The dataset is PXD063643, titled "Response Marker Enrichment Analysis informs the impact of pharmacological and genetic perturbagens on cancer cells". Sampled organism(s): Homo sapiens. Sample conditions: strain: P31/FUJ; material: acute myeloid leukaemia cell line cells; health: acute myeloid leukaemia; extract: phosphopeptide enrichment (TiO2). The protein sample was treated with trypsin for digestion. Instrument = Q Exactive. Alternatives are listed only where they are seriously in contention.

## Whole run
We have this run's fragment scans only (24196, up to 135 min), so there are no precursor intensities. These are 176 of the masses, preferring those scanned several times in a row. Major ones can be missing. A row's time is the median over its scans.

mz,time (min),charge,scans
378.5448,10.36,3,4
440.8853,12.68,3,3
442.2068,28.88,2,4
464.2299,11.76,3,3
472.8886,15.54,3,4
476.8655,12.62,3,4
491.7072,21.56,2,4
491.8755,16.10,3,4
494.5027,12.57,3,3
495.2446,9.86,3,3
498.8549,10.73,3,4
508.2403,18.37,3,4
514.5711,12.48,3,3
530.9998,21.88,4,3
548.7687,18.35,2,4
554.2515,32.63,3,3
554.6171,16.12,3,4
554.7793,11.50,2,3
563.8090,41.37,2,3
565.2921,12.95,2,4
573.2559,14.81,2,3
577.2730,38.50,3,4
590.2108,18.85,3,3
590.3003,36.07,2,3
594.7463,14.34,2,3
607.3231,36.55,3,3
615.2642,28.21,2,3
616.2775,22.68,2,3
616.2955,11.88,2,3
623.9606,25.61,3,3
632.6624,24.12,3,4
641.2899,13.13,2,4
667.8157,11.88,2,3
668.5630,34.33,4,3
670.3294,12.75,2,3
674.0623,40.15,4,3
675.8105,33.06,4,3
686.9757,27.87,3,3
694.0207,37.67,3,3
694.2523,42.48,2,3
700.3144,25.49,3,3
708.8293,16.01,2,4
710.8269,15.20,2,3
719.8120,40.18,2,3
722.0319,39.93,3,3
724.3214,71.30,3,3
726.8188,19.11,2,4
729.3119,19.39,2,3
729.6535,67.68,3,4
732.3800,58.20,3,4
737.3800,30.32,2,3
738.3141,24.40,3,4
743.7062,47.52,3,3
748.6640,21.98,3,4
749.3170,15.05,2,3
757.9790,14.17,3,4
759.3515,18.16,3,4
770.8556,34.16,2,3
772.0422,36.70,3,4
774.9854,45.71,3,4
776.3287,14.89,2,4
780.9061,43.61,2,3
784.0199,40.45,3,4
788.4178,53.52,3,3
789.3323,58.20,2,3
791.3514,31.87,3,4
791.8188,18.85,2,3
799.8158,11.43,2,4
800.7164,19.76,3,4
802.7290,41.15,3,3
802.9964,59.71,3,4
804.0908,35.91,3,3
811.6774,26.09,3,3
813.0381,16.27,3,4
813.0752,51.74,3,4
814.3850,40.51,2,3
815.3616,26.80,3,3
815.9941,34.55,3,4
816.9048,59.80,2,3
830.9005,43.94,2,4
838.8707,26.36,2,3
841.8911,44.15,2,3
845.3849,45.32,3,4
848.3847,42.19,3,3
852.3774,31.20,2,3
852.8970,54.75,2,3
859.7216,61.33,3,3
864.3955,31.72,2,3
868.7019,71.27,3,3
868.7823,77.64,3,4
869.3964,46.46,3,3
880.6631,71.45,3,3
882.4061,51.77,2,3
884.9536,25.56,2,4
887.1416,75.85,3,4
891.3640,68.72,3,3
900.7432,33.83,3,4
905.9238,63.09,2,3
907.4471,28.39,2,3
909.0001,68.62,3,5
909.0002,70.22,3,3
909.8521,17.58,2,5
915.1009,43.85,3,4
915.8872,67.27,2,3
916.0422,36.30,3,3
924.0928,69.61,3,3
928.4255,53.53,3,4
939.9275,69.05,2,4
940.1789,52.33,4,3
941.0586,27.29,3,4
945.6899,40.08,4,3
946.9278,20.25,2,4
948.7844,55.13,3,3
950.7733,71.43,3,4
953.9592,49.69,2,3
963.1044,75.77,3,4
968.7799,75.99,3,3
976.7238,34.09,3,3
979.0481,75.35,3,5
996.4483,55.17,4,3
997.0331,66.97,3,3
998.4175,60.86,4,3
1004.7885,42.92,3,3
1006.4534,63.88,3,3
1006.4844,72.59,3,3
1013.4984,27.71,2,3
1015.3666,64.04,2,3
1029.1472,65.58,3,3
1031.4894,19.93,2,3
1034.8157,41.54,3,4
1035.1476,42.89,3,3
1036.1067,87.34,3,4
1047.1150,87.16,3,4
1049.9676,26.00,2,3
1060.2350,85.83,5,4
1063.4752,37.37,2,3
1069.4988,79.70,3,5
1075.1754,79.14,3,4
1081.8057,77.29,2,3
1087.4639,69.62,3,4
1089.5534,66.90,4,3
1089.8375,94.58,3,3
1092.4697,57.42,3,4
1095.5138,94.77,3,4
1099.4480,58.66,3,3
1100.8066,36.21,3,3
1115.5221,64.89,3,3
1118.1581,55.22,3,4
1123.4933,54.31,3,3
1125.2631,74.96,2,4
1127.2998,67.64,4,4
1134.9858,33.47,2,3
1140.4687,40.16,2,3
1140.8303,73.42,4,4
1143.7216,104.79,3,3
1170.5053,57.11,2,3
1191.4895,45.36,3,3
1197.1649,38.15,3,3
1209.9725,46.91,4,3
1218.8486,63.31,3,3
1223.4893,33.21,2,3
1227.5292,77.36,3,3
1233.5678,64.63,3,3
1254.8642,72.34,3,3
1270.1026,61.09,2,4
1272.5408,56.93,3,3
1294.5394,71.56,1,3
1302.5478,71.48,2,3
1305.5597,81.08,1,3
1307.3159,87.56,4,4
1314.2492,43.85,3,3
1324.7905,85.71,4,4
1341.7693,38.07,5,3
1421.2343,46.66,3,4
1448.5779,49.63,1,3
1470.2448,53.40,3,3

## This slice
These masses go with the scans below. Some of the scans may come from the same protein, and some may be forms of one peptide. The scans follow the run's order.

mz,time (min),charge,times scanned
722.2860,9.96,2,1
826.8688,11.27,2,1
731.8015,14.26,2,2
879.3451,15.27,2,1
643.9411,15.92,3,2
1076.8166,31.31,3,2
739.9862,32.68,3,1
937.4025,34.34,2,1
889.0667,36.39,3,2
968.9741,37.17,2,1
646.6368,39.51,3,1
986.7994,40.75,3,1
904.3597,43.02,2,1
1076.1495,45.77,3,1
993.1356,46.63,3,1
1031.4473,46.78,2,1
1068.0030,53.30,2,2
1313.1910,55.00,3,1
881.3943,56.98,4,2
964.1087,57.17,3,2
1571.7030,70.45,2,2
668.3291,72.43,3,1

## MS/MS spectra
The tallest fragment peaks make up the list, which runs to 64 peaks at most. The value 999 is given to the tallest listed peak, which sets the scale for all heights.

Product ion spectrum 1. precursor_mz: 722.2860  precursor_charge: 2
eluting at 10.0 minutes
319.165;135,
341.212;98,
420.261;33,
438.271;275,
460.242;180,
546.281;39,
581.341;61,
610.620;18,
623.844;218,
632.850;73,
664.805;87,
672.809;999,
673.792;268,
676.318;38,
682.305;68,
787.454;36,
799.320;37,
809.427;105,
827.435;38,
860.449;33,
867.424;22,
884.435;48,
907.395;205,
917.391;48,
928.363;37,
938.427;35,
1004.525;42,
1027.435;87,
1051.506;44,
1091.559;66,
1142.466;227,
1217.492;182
Ion assignments: 860.45 -> y(7)+, 1027.44 -> y(8)+, 1142.47 -> y(9)+
Shortlist: {"WDDS(ph)EEVEINK": "favoured, 75%"}
From: Zinc finger and SCAN domain-containing protein 32 (ZSCAN32, Q9NX65), if the peptide is right

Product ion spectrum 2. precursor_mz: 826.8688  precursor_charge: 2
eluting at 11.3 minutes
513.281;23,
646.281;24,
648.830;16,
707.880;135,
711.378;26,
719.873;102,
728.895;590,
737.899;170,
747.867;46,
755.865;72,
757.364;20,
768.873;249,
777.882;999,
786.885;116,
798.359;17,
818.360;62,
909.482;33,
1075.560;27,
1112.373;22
Ion assignments: 513.28 -> y(5)+, 711.38 -> y(7)+, 909.48 -> y(9)+, 1075.56 -> y(11)-H3PO4+, 646.28 -> b(5)-H3PO4+, 777.88 -> precursor-H3PO4++, 818.36 -> precursor-NH3++
Shortlist: {"RRS(ph)PS(ph)PTPTPGPSR": "probable, 85%"}
From: Histone H3-like centromeric protein A (CENPA, P49450)

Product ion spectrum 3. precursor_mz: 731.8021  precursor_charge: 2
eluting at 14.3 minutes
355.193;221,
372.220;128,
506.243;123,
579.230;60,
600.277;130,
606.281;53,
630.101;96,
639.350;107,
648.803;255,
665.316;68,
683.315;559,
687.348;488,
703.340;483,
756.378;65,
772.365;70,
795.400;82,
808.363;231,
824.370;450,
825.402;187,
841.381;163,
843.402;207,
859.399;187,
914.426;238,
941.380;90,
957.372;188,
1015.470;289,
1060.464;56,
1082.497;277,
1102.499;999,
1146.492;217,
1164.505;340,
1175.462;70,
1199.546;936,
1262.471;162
Ion assignments: 372.22 -> y(3)+, 606.28 -> y(5)+, 703.34 -> y(6)+, 957.37 -> y(8)+, 1175.46 -> y(10)+, 1262.47 -> y(11)+, 355.19 -> y(3)-NH3+, 772.37 -> y(7)-H3PO4+, 859.40 -> y(8)-H3PO4+, 579.23 -> y(10)-H2O++, 1164.51 -> y(11)-H3PO4+
Shortlist: {"VTSSMSS(ph)PSM(ox)QPK": "favoured, 80%", "VTSSMS(ph)SPSM(ox)QPK": "outside chance, 15%"}
The fragments leave the site open.
From: Liprin-alpha-1 (PPFIA1, Q13136)

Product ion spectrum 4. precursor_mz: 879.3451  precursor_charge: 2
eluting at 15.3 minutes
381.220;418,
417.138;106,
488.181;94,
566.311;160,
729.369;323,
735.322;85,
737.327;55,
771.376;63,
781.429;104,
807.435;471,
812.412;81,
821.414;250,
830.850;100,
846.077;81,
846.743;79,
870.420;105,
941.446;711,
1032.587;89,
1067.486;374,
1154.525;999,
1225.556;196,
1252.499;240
Ion assignments: 381.22 -> y(3)+, 729.37 -> y(6)+, 941.45 -> y(8)+, 1252.50 -> y(11)+, 1067.49 -> y(10)-H3PO4+, 1154.53 -> y(11)-H3PO4+, 1225.56 -> y(12)-H3PO4+, 737.33 -> y(14)-H3PO4++, 488.18 -> b(5)-H2O+
Shortlist: {"ADM(ox)TASGS(ph)PDYGQPHK": "secure, 99%"}
From: Friend leukemia integration 1 transcription factor (FLI1, Q01543)

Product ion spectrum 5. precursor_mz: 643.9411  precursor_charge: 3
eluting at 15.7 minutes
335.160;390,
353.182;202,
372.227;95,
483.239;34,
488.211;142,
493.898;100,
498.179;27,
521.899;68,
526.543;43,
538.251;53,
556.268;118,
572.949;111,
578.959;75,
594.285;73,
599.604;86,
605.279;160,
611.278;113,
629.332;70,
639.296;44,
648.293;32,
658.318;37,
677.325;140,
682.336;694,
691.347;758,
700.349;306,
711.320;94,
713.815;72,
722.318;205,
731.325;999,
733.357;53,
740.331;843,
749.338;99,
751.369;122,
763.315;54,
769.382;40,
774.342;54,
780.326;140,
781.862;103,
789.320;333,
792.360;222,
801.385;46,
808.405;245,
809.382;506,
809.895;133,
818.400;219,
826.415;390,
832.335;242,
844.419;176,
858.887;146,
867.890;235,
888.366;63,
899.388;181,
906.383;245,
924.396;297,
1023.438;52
Ion assignments: 711.32 -> y(6)+, 789.32 -> y(15)++, 888.37 -> y(17)++, 353.18 -> b(4)+, 594.29 -> b(7)+, 809.38 -> b(9)+, 780.33 -> y(7)-H3PO4+, 924.40 -> y(9)-H3PO4+, 648.29 -> y(13)-H3PO4++, 740.33 -> y(15)-H3PO4++, 867.89 -> y(18)-H3PO4++, 677.33 -> b(8)-H2O+, 792.36 -> b(9)-NH3+, 611.28 -> precursor-H3PO4+++, 556.27 -> internal-PSGTNV
Shortlist: {"PGPTPSGTNVGSS(ph)GRS(ph)PSK": "uncertain, 40%", "PGPTPSGTNVGS(ph)SGRS(ph)PSK": "outside chance, 20%", "PGPTPSGTNVGSSGRS(ph)PS(ph)K": "outside chance, 15%", "PGPTPSGTNVGSS(ph)GRSPS(ph)K": "outside chance, 10%"}
The fragments leave the site open.
From: Protein transport protein Sec61 subunit beta (SEC61B, P60468)

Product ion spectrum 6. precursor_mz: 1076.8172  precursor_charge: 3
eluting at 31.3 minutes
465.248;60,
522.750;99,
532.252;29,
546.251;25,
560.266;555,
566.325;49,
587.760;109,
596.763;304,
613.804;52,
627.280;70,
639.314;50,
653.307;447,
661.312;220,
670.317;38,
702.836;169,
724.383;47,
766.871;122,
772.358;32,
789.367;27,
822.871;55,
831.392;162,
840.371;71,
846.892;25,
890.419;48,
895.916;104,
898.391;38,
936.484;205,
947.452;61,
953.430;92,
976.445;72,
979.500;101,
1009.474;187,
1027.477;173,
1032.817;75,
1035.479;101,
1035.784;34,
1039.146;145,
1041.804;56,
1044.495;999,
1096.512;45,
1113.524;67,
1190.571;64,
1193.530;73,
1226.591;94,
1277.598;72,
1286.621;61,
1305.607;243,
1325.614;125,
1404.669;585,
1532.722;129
Ion assignments: 560.27 -> y(5)+, 661.31 -> y(6)+, 789.37 -> y(7)+, 890.42 -> y(8)+, 947.45 -> y(9)+, 1044.50 -> y(10)+, 522.75 -> y(10)++, 465.25 -> b(4)+, 976.45 -> b(9)+, 596.76 -> b(11)++, 1305.61 -> b(12)+, 653.31 -> b(12)++, 1404.67 -> b(13)+, 702.84 -> b(13)++, 1532.72 -> b(14)+, 766.87 -> b(14)++, 831.39 -> b(15)++, 895.92 -> b(16)++, 1009.47 -> b(18)++, 772.36 -> y(7)-NH3+, 1027.48 -> y(10)-NH3+, 1113.52 -> y(11)-H3PO4+, 1226.59 -> y(12)-H3PO4+, 613.80 -> y(12)-H3PO4++, 587.76 -> b(11)-H2O++, 822.87 -> b(15)-NH3++
Shortlist: {"VDLHTSGEHSELVQEENLS(ph)PGTQTPSNDK": "secure, 99%"}
From: Zinc finger protein 281 (ZNF281, Q9Y2X9)

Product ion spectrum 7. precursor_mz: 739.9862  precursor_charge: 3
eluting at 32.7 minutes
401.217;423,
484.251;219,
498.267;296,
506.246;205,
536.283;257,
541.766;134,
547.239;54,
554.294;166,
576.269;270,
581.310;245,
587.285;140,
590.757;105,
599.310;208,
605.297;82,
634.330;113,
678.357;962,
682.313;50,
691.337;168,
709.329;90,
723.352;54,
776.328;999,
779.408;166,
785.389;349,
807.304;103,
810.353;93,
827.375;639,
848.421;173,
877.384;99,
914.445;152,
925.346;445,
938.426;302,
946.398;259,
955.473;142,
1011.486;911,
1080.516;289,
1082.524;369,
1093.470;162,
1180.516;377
Ion assignments: 401.22 -> y(3)+, 498.27 -> y(4)+, 599.31 -> y(5)+, 785.39 -> y(6)+, 914.45 -> y(7)+, 1011.49 -> y(8)+, 506.25 -> y(8)++, 810.35 -> y(13)++, 581.31 -> y(5)-H2O+, 709.33 -> b(7)-H2O+
Shortlist: {"N(deam)GSPNKQPS(ph)SEPEWTPEPR": "favoured, 70%", "NGSPN(deam)KQPS(ph)SEPEWTPEPR": "outside chance, 10%"}
From: Protein PRRC2B (PRRC2B, Q5JSZ5)

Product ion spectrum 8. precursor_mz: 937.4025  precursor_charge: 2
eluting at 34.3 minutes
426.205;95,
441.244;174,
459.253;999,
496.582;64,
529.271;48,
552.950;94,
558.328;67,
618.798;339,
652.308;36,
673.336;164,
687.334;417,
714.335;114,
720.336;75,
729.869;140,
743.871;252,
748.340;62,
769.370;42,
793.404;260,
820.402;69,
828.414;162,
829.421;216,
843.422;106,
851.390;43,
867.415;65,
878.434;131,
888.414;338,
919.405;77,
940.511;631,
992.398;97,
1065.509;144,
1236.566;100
Ion assignments: 459.25 -> y(5)+, 558.33 -> y(6)+, 940.51 -> y(10)+, 1236.57 -> y(12)+, 441.24 -> y(5)-H2O+, 888.41 -> precursor-H3PO4++
Shortlist: {"NLATS(ph)ADT(ph)PPSTVPGTGK": "outside chance, 30%", "NLAT(ph)SADT(ph)PPSTVPGTGK": "outside chance, 25%"}
The fragments leave the site open.
From: Serine/threonine-protein kinase SMG1 (SMG1, Q96Q15), if the peptide is right

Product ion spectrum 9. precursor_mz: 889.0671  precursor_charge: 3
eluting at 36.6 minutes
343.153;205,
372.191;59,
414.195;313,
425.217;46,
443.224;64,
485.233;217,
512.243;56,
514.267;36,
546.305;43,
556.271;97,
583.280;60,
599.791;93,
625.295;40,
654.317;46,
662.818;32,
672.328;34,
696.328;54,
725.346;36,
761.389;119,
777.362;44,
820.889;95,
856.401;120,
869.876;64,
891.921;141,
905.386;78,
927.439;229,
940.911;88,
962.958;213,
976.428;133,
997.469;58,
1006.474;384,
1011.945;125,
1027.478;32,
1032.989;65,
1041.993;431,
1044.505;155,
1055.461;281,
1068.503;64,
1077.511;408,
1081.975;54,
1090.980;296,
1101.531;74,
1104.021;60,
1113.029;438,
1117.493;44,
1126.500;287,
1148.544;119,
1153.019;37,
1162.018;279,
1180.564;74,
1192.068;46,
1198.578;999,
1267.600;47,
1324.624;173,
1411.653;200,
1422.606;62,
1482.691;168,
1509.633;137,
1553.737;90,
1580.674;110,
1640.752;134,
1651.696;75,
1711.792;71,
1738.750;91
Ion assignments: 546.31 -> y(5)+, 761.39 -> y(8)+, 1044.51 -> y(11)+, 1101.53 -> y(12)+, 1198.58 -> y(13)+, 599.79 -> y(13)++, 1422.61 -> y(15)+, 1509.63 -> y(16)+, 1580.67 -> y(17)+, 1651.70 -> y(18)+, 1738.75 -> y(19)+, 869.88 -> y(19)++, 905.39 -> y(20)++, 940.91 -> y(21)++, 976.43 -> y(22)++, 1011.95 -> y(23)++, 1055.46 -> y(24)++, 1090.98 -> y(25)++, 1126.50 -> y(26)++, 1162.02 -> y(27)++, 414.20 -> b(5)+, 485.23 -> b(6)+, 556.27 -> b(7)+, 856.40 -> b(11)+, 927.44 -> b(12)+, 372.19 -> y(8)-H2O++, 1027.48 -> y(11)-NH3+, 1180.56 -> y(13)-H2O+, 1267.60 -> y(14)-H3PO4+, 1324.62 -> y(15)-H3PO4+, 662.82 -> y(15)-H3PO4++, 1411.65 -> y(16)-H3PO4+, 1482.69 -> y(17)-H3PO4+, 1553.74 -> y(18)-H3PO4+, 777.36 -> y(18)-H3PO4++, 1640.75 -> y(19)-H3PO4+, 820.89 -> y(19)-H3PO4++, 1711.79 -> y(20)-H3PO4+, 891.92 -> y(21)-H3PO4++, 962.96 -> y(23)-H3PO4++, 1006.47 -> y(24)-H3PO4++, 1041.99 -> y(25)-H3PO4++, 1081.98 -> y(25)-H2O++, 1077.51 -> y(26)-H3PO4++, 1117.49 -> y(26)-H2O++, 1113.03 -> y(27)-H3PO4++, 1153.02 -> y(27)-H2O++, 1148.54 -> y(28)-H3PO4++, 1192.07 -> y(29)-H3PO4++, 625.30 -> b(8)-H2O+, 696.33 -> b(9)-H2O+
Shortlist: {"(ac)-AASAAAASAAAASAASGS(ph)PGPGEGSAGGEKR": "secure, 99%"}
From: Transcription intermediary factor 1-beta (TRIM28, Q13263)

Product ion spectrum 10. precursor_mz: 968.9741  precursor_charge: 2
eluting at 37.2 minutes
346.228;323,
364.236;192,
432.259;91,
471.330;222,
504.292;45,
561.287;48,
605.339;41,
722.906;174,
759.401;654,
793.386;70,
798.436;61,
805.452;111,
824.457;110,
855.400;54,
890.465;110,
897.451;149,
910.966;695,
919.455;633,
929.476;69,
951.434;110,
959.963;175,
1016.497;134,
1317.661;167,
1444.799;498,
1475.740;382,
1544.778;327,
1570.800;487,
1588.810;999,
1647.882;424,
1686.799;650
Ion assignments: 432.26 -> y(4)+, 759.40 -> y(7)+, 1686.80 -> y(16)+, 364.24 -> b(3)+, 929.48 -> y(9)-H3PO4+, 1016.50 -> y(10)-H3PO4+, 1317.66 -> y(13)-H3PO4+, 1475.74 -> y(15)-H3PO4+, 1588.81 -> y(16)-H3PO4+, 346.23 -> b(3)-H2O+, 504.29 -> b(5)-H2O+, 605.34 -> b(6)-H2O+, 805.45 -> b(8)-H2O+, 959.96 -> precursor-H2O++
Shortlist: {"HIISATSLSTS(ph)PTELGSR": "favoured, 70%", "HIISATSLS(ph)TSPTELGSR": "outside chance, 10%", "HIISATSLST(ph)SPTELGSR": "outside chance, 5%"}
The fragments leave the site open.
From: Protein PRRC2B (PRRC2B, Q5JSZ5)

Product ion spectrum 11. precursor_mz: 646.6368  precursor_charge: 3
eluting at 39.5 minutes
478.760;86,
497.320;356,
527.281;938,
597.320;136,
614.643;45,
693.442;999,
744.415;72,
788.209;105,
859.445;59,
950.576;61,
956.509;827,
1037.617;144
Ion assignments: 497.32 -> y(4)+, 693.44 -> y(6)+, 950.58 -> y(9)+, 1037.62 -> y(10)+, 788.21 -> b(6)+
Shortlist: {"S(ph)C(cam)SMNQLSSGIPVPKPR": "uncertain, 45%", "SC(cam)S(ph)MNQLSSGIPVPKPR": "uncertain, 40%"}
The fragments leave the site open.
From: Stromal interaction molecule 2 (STIM2, Q9P246)

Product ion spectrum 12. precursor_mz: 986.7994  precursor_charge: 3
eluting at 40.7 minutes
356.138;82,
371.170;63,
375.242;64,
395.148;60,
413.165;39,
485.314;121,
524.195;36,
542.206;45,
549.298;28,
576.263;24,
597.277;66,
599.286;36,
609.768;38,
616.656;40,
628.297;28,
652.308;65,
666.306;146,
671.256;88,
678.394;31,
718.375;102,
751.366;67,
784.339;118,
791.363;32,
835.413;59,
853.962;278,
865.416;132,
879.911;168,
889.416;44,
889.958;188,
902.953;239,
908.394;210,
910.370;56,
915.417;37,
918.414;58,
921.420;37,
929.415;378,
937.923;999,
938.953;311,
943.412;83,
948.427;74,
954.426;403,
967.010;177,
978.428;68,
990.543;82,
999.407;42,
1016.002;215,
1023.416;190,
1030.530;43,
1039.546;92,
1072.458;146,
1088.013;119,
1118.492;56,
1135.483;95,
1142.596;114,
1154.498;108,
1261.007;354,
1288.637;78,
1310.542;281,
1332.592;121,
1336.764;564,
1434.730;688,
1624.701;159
Ion assignments: 485.31 -> y(4)+, 652.31 -> y(5)+, 1434.73 -> y(13)+, 902.95 -> y(17)++, 1016.00 -> y(19)++, 1088.01 -> y(21)++, 413.17 -> b(4)+, 542.21 -> b(5)+, 671.26 -> b(6)+, 784.34 -> b(7)+, 1154.50 -> b(11)+, 1336.76 -> y(13)-H3PO4+, 853.96 -> y(17)-H3PO4++, 967.01 -> y(19)-H3PO4++, 395.15 -> b(4)-H2O+, 524.20 -> b(5)-H2O+, 910.37 -> b(9)-H2O+
Shortlist: {"GPEEEEIGSPEPMAAPASASQKLS(ph)PLQK": "probable, 85%"}
From: Kinesin-like protein KIF22 (KIF22, Q14807)

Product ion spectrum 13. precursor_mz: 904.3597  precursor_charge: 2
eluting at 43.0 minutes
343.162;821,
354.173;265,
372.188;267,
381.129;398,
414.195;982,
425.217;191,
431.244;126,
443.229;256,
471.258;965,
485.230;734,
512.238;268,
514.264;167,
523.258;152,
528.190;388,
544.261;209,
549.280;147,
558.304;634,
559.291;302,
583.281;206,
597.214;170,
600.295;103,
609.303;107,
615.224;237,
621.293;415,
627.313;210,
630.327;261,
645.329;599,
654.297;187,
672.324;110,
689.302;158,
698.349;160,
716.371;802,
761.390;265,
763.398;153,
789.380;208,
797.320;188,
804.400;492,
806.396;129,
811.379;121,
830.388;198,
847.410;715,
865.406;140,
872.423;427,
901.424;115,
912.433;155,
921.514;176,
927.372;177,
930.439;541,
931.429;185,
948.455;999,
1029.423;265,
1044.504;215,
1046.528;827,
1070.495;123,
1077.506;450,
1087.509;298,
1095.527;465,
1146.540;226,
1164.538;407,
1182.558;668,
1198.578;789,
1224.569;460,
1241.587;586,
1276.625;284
Ion assignments: 558.30 -> y(5)+, 645.33 -> y(6)+, 716.37 -> y(7)+, 847.41 -> y(8)+, 948.46 -> y(9)+, 1095.53 -> y(10)+, 1182.56 -> y(11)+, 627.31 -> y(6)-H2O+, 830.39 -> y(8)-NH3+, 930.44 -> y(9)-H2O+, 931.43 -> y(9)-NH3+, 1077.51 -> y(10)-H2O+, 1164.54 -> y(11)-H2O+, 528.19 -> b(5)-H3PO4+, 615.22 -> b(6)-H3PO4+, 343.16 -> internal-ASSP
Shortlist: {"(ac)-AES(ph)SESFTMASSPAQR": "uncertain, 50%", "(ac)-AESS(ph)ESFTMASSPAQR": "uncertain, 40%"}
The fragments leave the site open.
From: DNA replication licensing factor MCM2 (MCM2, P49736)

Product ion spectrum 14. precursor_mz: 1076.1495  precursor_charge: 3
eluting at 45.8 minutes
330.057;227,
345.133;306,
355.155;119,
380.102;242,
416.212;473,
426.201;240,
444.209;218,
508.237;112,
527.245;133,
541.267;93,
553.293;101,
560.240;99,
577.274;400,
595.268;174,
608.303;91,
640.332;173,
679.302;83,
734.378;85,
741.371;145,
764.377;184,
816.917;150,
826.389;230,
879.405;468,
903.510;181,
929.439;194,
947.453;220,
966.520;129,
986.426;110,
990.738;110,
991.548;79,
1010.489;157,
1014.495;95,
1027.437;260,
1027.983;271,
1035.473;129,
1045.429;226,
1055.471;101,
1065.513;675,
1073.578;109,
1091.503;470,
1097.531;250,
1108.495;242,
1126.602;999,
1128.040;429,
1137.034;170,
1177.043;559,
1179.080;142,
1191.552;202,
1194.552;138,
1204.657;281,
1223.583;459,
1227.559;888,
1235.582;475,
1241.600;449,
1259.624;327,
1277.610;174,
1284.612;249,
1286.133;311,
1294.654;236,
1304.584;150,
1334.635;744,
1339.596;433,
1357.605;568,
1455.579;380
Ion assignments: 764.38 -> y(7)+, 879.41 -> y(8)+, 1065.51 -> y(10)+, 1194.55 -> y(11)+, 903.51 -> b(8)+, 1204.66 -> b(11)+, 1304.58 -> y(12)-H2O+, 1073.58 -> b(10)-H2O+
Shortlist: {"RLFSGTQISTIAES(ph)EDSQESVDSVTDSQK at M+2": "outside chance, 20%", "RLFSGTQIS(ph)TIAESEDSQESVDSVTDSQK at M+2": "outside chance, 15%", "RLFSGTQISTIAESEDS(ph)QESVDSVTDSQK at M+2": "outside chance, 10%", "RLFSGTQIST(ph)IAESEDSQESVDSVTDSQK at M+2": "outside chance, 5%"}
The fragments leave the site open.
From: Isoform 2 of Cyclic AMP-responsive element-binding protein 1 (CREB1, P16220-1) (or a close relative), if the peptide is right

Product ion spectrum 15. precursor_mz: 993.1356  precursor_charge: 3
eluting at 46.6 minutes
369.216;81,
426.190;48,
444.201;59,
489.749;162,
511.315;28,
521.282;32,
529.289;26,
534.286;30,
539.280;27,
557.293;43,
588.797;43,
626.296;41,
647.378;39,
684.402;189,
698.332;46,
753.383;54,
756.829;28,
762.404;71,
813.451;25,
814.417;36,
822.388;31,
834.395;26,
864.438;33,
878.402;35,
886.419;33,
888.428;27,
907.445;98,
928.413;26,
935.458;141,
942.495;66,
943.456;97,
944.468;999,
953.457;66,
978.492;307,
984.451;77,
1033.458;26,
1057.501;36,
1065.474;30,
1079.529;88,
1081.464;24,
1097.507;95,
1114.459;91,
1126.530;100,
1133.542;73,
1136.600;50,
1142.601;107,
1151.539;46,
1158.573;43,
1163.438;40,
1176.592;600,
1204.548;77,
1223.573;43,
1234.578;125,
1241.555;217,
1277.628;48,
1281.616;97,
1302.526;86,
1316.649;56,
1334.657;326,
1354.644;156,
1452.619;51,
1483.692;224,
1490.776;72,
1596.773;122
Ion assignments: 753.38 -> y(7)+, 978.49 -> y(9)+, 489.75 -> y(9)++, 1079.53 -> y(10)+, 1176.59 -> y(11)+, 588.80 -> y(11)++, 1277.63 -> y(12)+, 1334.66 -> y(13)+, 1151.54 -> b(11)+, 822.39 -> b(15)++, 1158.57 -> y(11)-H2O+, 1316.65 -> y(13)-H2O+, 814.42 -> y(16)-H2O++, 1133.54 -> b(11)-H2O+, 1234.58 -> b(12)-H3PO4+, 756.83 -> b(14)-H2O++, 1223.57 -> b(24)-H3PO4++
Shortlist: {"LSVGS(ph)VTSRPST(ph)PTLGTPTPQTMSVSTK": "outside chance, 20%", "LS(ph)VGSVTSRPST(ph)PTLGTPTPQTMSVSTK": "outside chance, 20%", "LSVGS(ph)VTSRPSTPT(ph)LGTPTPQTMSVSTK": "outside chance, 5%", "LSVGSVT(ph)SRPST(ph)PTLGTPTPQTMSVSTK": "outside chance, 5%"}
The fragments leave the site open.
From: Transcription initiation factor TFIID subunit 9 (TAF9, Q16594), if the peptide is right

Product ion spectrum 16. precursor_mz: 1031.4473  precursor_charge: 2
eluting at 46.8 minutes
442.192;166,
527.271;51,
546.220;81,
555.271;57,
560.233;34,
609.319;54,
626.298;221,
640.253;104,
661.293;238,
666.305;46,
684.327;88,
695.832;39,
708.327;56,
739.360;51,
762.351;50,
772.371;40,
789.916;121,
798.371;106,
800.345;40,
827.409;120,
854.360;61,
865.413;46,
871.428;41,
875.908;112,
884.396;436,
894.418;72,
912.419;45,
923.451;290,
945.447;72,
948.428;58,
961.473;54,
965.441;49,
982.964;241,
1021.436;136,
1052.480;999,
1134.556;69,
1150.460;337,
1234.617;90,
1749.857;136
Ion assignments: 661.29 -> y(5)+, 1150.46 -> y(10)+, 555.27 -> b(6)+, 912.42 -> b(9)+, 1234.62 -> b(13)+, 546.22 -> y(4)-H2O+, 884.40 -> y(8)-H3PO4+, 1052.48 -> y(10)-H3PO4+, 894.42 -> b(9)-H2O+, 442.19 -> internal-PTGAD
Shortlist: {"DLPTGADELPAPGS(ph)PEMER": "probable, 90%"}
From: Phosphoinositide 3-kinase regulatory subunit 6 (PIK3R6, Q5UE93)

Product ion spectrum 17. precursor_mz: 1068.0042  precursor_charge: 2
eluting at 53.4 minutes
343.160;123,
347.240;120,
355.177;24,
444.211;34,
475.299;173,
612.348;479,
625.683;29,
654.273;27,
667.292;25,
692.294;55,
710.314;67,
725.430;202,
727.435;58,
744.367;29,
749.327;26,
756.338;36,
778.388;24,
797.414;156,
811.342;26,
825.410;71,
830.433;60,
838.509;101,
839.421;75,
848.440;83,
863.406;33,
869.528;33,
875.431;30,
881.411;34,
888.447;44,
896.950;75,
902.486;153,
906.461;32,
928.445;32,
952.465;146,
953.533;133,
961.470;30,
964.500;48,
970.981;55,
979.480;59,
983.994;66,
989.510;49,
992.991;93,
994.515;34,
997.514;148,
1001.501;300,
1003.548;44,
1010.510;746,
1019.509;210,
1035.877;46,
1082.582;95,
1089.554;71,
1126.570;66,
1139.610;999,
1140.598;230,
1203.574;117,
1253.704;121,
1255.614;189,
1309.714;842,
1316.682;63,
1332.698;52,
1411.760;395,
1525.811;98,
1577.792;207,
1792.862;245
Ion assignments: 612.35 -> y(5)+, 725.43 -> y(6)+, 838.51 -> y(7)+, 953.53 -> y(8)+, 1082.58 -> y(9)+, 1139.61 -> y(10)+, 1309.71 -> y(12)+, 1792.86 -> y(16)+, 343.16 -> b(3)+, 444.21 -> b(4)+, 797.41 -> y(15)-H3PO4++
Shortlist: {"VQDTS(ph)NTGLGEDIIHQLSK": "favoured, 70%", "VQDTSNT(ph)GLGEDIIHQLSK": "outside chance, 25%"}
The fragments leave the site open.
From: WD repeat-containing protein 75 (WDR75, Q8IWA0)

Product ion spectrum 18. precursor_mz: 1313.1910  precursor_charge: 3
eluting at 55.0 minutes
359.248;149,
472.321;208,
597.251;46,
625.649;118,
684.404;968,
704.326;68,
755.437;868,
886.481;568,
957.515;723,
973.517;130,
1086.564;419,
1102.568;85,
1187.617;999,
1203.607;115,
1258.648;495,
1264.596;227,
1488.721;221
Ion assignments: 472.32 -> y(4)+, 684.40 -> y(6)+, 755.44 -> y(7)+, 886.48 -> y(8)+, 957.52 -> y(9)+, 1086.56 -> y(10)+, 1187.62 -> y(11)+, 1258.65 -> y(12)+, 1488.72 -> y(14)+
Shortlist: {"IDEPST(ph)PYHSM(ox)MGDDEDAC(cam)SDTEATEAMAPDILAR": "outside chance, 30%", "IDEPS(ph)TPYHSM(ox)MGDDEDAC(cam)SDTEATEAMAPDILAR": "outside chance, 15%", "IDEPS(ph)TPYHSMM(ox)GDDEDAC(cam)SDTEATEAMAPDILAR": "outside chance, 15%", "IDEPSTPYHS(ph)M(ox)MGDDEDAC(cam)SDTEATEAMAPDILAR": "outside chance, 10%"}
The fragments leave the site open.
From: Protein phosphatase inhibitor 2 (PPP1R2, P41236), if the peptide is right

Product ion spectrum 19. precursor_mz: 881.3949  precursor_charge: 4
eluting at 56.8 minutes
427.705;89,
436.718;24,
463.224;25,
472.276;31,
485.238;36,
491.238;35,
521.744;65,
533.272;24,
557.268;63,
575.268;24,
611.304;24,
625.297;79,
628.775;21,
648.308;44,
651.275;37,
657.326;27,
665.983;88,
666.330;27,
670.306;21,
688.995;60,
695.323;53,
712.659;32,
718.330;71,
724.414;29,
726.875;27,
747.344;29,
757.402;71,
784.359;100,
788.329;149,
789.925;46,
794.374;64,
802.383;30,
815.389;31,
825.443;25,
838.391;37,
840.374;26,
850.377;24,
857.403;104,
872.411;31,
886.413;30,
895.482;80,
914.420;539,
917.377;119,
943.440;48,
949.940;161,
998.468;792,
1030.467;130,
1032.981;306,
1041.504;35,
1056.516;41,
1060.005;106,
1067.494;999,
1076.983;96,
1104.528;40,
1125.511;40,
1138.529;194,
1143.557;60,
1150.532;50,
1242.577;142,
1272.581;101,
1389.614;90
Ion assignments: 491.24 -> y(4)+, 651.28 -> y(5)+, 788.33 -> y(6)+, 917.38 -> y(7)+, 1030.47 -> y(8)+, 1143.56 -> y(9)+, 1272.58 -> y(10)+, 857.40 -> y(15)++, 914.42 -> y(17)++, 949.94 -> y(18)++, 998.47 -> y(19)++, 665.98 -> y(19)+++, 657.33 -> b(8)+, 815.39 -> b(10)+, 1125.51 -> y(9)-H2O+, 784.36 -> y(13)-H2O++, 1032.98 -> y(20)-H3PO4++, 485.24 -> internal-PSAAAS
Shortlist: {"STAPSAAASASASAAASS(ph)PAGGGAEALELLEHC(cam)GVC(cam)R": "favoured, 65%", "STAPSAAASAS(ph)ASAAASSPAGGGAEALELLEHC(cam)GVC(cam)R": "outside chance, 10%", "STAPSAAASASAS(ph)AAASSPAGGGAEALELLEHC(cam)GVC(cam)R": "outside chance, 10%"}
The fragments leave the site open.
From: Transcription intermediary factor 1-beta (TRIM28, Q13263)

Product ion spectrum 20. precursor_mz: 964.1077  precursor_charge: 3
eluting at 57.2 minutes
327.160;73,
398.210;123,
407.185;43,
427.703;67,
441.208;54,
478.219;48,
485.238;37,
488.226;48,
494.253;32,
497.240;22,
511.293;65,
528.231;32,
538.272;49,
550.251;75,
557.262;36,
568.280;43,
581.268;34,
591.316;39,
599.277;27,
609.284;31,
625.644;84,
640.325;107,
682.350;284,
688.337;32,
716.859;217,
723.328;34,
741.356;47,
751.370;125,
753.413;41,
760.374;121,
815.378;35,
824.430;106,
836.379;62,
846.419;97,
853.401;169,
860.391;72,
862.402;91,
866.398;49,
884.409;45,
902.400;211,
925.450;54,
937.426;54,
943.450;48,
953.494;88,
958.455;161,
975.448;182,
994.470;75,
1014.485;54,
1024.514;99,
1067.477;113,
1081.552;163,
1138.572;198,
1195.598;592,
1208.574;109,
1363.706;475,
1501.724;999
Ion assignments: 398.21 -> y(3)+, 511.29 -> y(4)+, 640.33 -> y(5)+, 753.41 -> y(6)+, 953.49 -> y(8)+, 1024.51 -> y(9)+, 1081.55 -> y(10)+, 1138.57 -> y(11)+, 1195.60 -> y(12)+, 1363.71 -> y(14)+, 682.35 -> y(14)++, 815.38 -> b(10)+, 716.86 -> y(15)-H3PO4++, 760.37 -> y(16)-H3PO4++, 497.24 -> b(6)-H2O+, 568.28 -> b(7)-H2O+, 884.41 -> b(11)-H2O+, 485.24 -> internal-PSAAAS
Shortlist: {"STAPSAAASASASAAASS(ph)PAGGGAEALELLEH": "favoured, 80%"}
From: Transcription intermediary factor 1-beta (TRIM28, Q13263), if the peptide is right

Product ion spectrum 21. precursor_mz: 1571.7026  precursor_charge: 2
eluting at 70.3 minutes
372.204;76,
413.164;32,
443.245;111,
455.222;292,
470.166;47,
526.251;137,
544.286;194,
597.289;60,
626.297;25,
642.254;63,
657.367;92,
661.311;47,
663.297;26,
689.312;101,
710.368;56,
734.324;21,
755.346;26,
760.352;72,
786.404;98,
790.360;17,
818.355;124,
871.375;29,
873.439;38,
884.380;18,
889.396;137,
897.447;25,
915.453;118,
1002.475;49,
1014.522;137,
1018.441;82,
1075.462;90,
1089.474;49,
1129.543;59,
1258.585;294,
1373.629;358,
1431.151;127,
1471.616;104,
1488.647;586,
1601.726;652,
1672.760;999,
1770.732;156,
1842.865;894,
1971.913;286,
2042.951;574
Ion assignments: 642.25 -> y(5)+, 755.35 -> y(6)+, 884.38 -> y(7)+, 1471.62 -> y(12)+, 1770.73 -> y(15)+, 710.37 -> b(7)+, 873.44 -> b(8)+, 1002.48 -> b(9)+, 372.20 -> y(3)-H3PO4+, 443.25 -> y(4)-H3PO4+, 544.29 -> y(5)-H3PO4+, 657.37 -> y(6)-H3PO4+, 786.40 -> y(7)-H3PO4+, 915.45 -> y(8)-H3PO4+, 1014.52 -> y(9)-H3PO4+, 1129.54 -> y(10)-H3PO4+, 1258.59 -> y(11)-H3PO4+, 1373.63 -> y(12)-H3PO4+, 1488.65 -> y(13)-H3PO4+, 1601.73 -> y(14)-H3PO4+, 1672.76 -> y(15)-H3PO4+, 1842.87 -> y(17)-H3PO4+, 1971.91 -> y(18)-H3PO4+, 2042.95 -> y(19)-H3PO4+, 526.25 -> internal-PELDA, 689.31 -> internal-PELDAY
Shortlist: {"AIPELDAYEAEGLALDDEDVEELTAS(ph)QR": "probable, 90%", "AIPELDAYEAEGLALDDEDVEELT(ph)ASQR": "outside chance, 5%"}
The fragments leave the site open.
From: DNA replication licensing factor MCM2 (MCM2, P49736)

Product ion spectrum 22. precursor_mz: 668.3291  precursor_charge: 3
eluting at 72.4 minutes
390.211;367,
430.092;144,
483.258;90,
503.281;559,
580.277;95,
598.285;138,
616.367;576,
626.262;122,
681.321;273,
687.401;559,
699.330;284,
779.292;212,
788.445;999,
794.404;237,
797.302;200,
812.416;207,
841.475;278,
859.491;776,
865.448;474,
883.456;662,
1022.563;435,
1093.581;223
Ion assignments: 503.28 -> y(4)+, 616.37 -> y(5)+, 687.40 -> y(6)+, 788.45 -> y(7)+, 859.49 -> y(8)+, 1022.56 -> y(9)+, 1093.58 -> y(10)+, 797.30 -> b(7)+, 841.48 -> y(8)-H2O+, 483.26 -> b(5)-H3PO4+, 598.29 -> b(6)-H3PO4+, 699.33 -> b(7)-H3PO4+, 779.29 -> b(7)-H2O+, 812.42 -> b(8)-H3PO4+, 883.46 -> b(9)-H3PO4+
Shortlist: {"T(ph)ISAQDTLAYATALLNEK": "uncertain, 60%", "TIS(ph)AQDTLAYATALLNEK": "outside chance, 35%"}
The fragments leave the site open.
From: Ubiquitin carboxyl-terminal hydrolase 24 (USP24, Q9UPU5)

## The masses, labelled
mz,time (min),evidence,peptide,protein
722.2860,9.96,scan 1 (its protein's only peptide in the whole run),WDDS(ph)EEVEINK (uncertain),"ZSCAN32, if the peptide is right (rests on one peptide)"
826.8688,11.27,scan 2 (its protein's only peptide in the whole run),RRS(ph)PS(ph)PTPTPGPSR,CENPA (rests on one peptide)
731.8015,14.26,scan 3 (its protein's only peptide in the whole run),VTSSMSS(ph)PSM(ox)QPK (site uncertain),PPFIA1 (rests on one peptide)
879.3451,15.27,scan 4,ADM(ox)TASGS(ph)PDYGQPHK,FLI1
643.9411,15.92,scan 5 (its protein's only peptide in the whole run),PGPTPSGTNVGSS(ph)GRS(ph)PSK (site uncertain),SEC61B (rests on one peptide)
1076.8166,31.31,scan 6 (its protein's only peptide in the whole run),VDLHTSGEHSELVQEENLS(ph)PGTQTPSNDK,ZNF281 (rests on one peptide)
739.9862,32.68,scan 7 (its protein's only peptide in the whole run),N(deam)GSPNKQPS(ph)SEPEWTPEPR (uncertain),PRRC2B (rests on one peptide)
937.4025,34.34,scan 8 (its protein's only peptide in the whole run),NLATS(ph)ADT(ph)PPSTVPGTGK (only a guess),"SMG1, if the peptide is right (rests on one peptide)"
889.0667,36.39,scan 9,(ac)-AASAAAASAAAASAASGS(ph)PGPGEGSAGGEKR,TRIM28
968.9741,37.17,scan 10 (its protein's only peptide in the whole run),HIISATSLSTS(ph)PTELGSR (site uncertain),PRRC2B (rests on one peptide)
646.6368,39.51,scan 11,S(ph)C(cam)SMNQLSSGIPVPKPR (site uncertain),STIM2
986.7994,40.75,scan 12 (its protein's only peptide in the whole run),GPEEEEIGSPEPMAAPASASQKLS(ph)PLQK,KIF22 (rests on one peptide)
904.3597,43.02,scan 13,(ac)-AES(ph)SESFTMASSPAQR (site uncertain),MCM2
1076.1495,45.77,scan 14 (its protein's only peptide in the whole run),RLFSGTQISTIAES(ph)EDSQESVDSVTDSQK at M+2 (only a guess),"CREB1 (or a close relative), if the peptide is right (rests on one peptide)"
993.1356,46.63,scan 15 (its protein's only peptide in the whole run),LSVGS(ph)VTSRPST(ph)PTLGTPTPQTMSVSTK (only a guess),"TAF9, if the peptide is right (rests on one peptide)"
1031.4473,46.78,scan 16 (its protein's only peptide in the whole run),DLPTGADELPAPGS(ph)PEMER,PIK3R6 (rests on one peptide)
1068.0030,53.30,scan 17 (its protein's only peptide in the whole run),VQDTS(ph)NTGLGEDIIHQLSK (site uncertain),WDR75 (rests on one peptide)
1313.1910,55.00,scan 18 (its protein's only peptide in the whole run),IDEPST(ph)PYHSM(ox)MGDDEDAC(cam)SDTEATEAMAPDILAR (only a guess),"PPP1R2, if the peptide is right (rests on one peptide)"
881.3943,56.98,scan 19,STAPSAAASASASAAASS(ph)PAGGGAEALELLEHC(cam)GVC(cam)R (site uncertain),TRIM28
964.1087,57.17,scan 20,STAPSAAASASASAAASS(ph)PAGGGAEALELLEH (uncertain),"TRIM28, if the peptide is right"
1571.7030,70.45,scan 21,AIPELDAYEAEGLALDDEDVEELTAS(ph)QR (site uncertain),MCM2
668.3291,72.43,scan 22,T(ph)ISAQDTLAYATALLNEK (site uncertain),USP24

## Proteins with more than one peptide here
- Scans 7 and 10: 2 peptides of Protein PRRC2B (PRRC2B, Q5JSZ5). These scans cover residues 216-233 and 905-923 of its 2229 residues.
- Scans 9 and 19: 2 peptides of Transcription intermediary factor 1-beta (TRIM28, Q13263). These scans cover residues 2-69 of its 835 residues. Scan 20 may belong here too.
- Scans 13 and 21: 2 peptides of DNA replication licensing factor MCM2 (MCM2, P49736). These scans cover residues 2-17 and 83-110 of its 904 residues.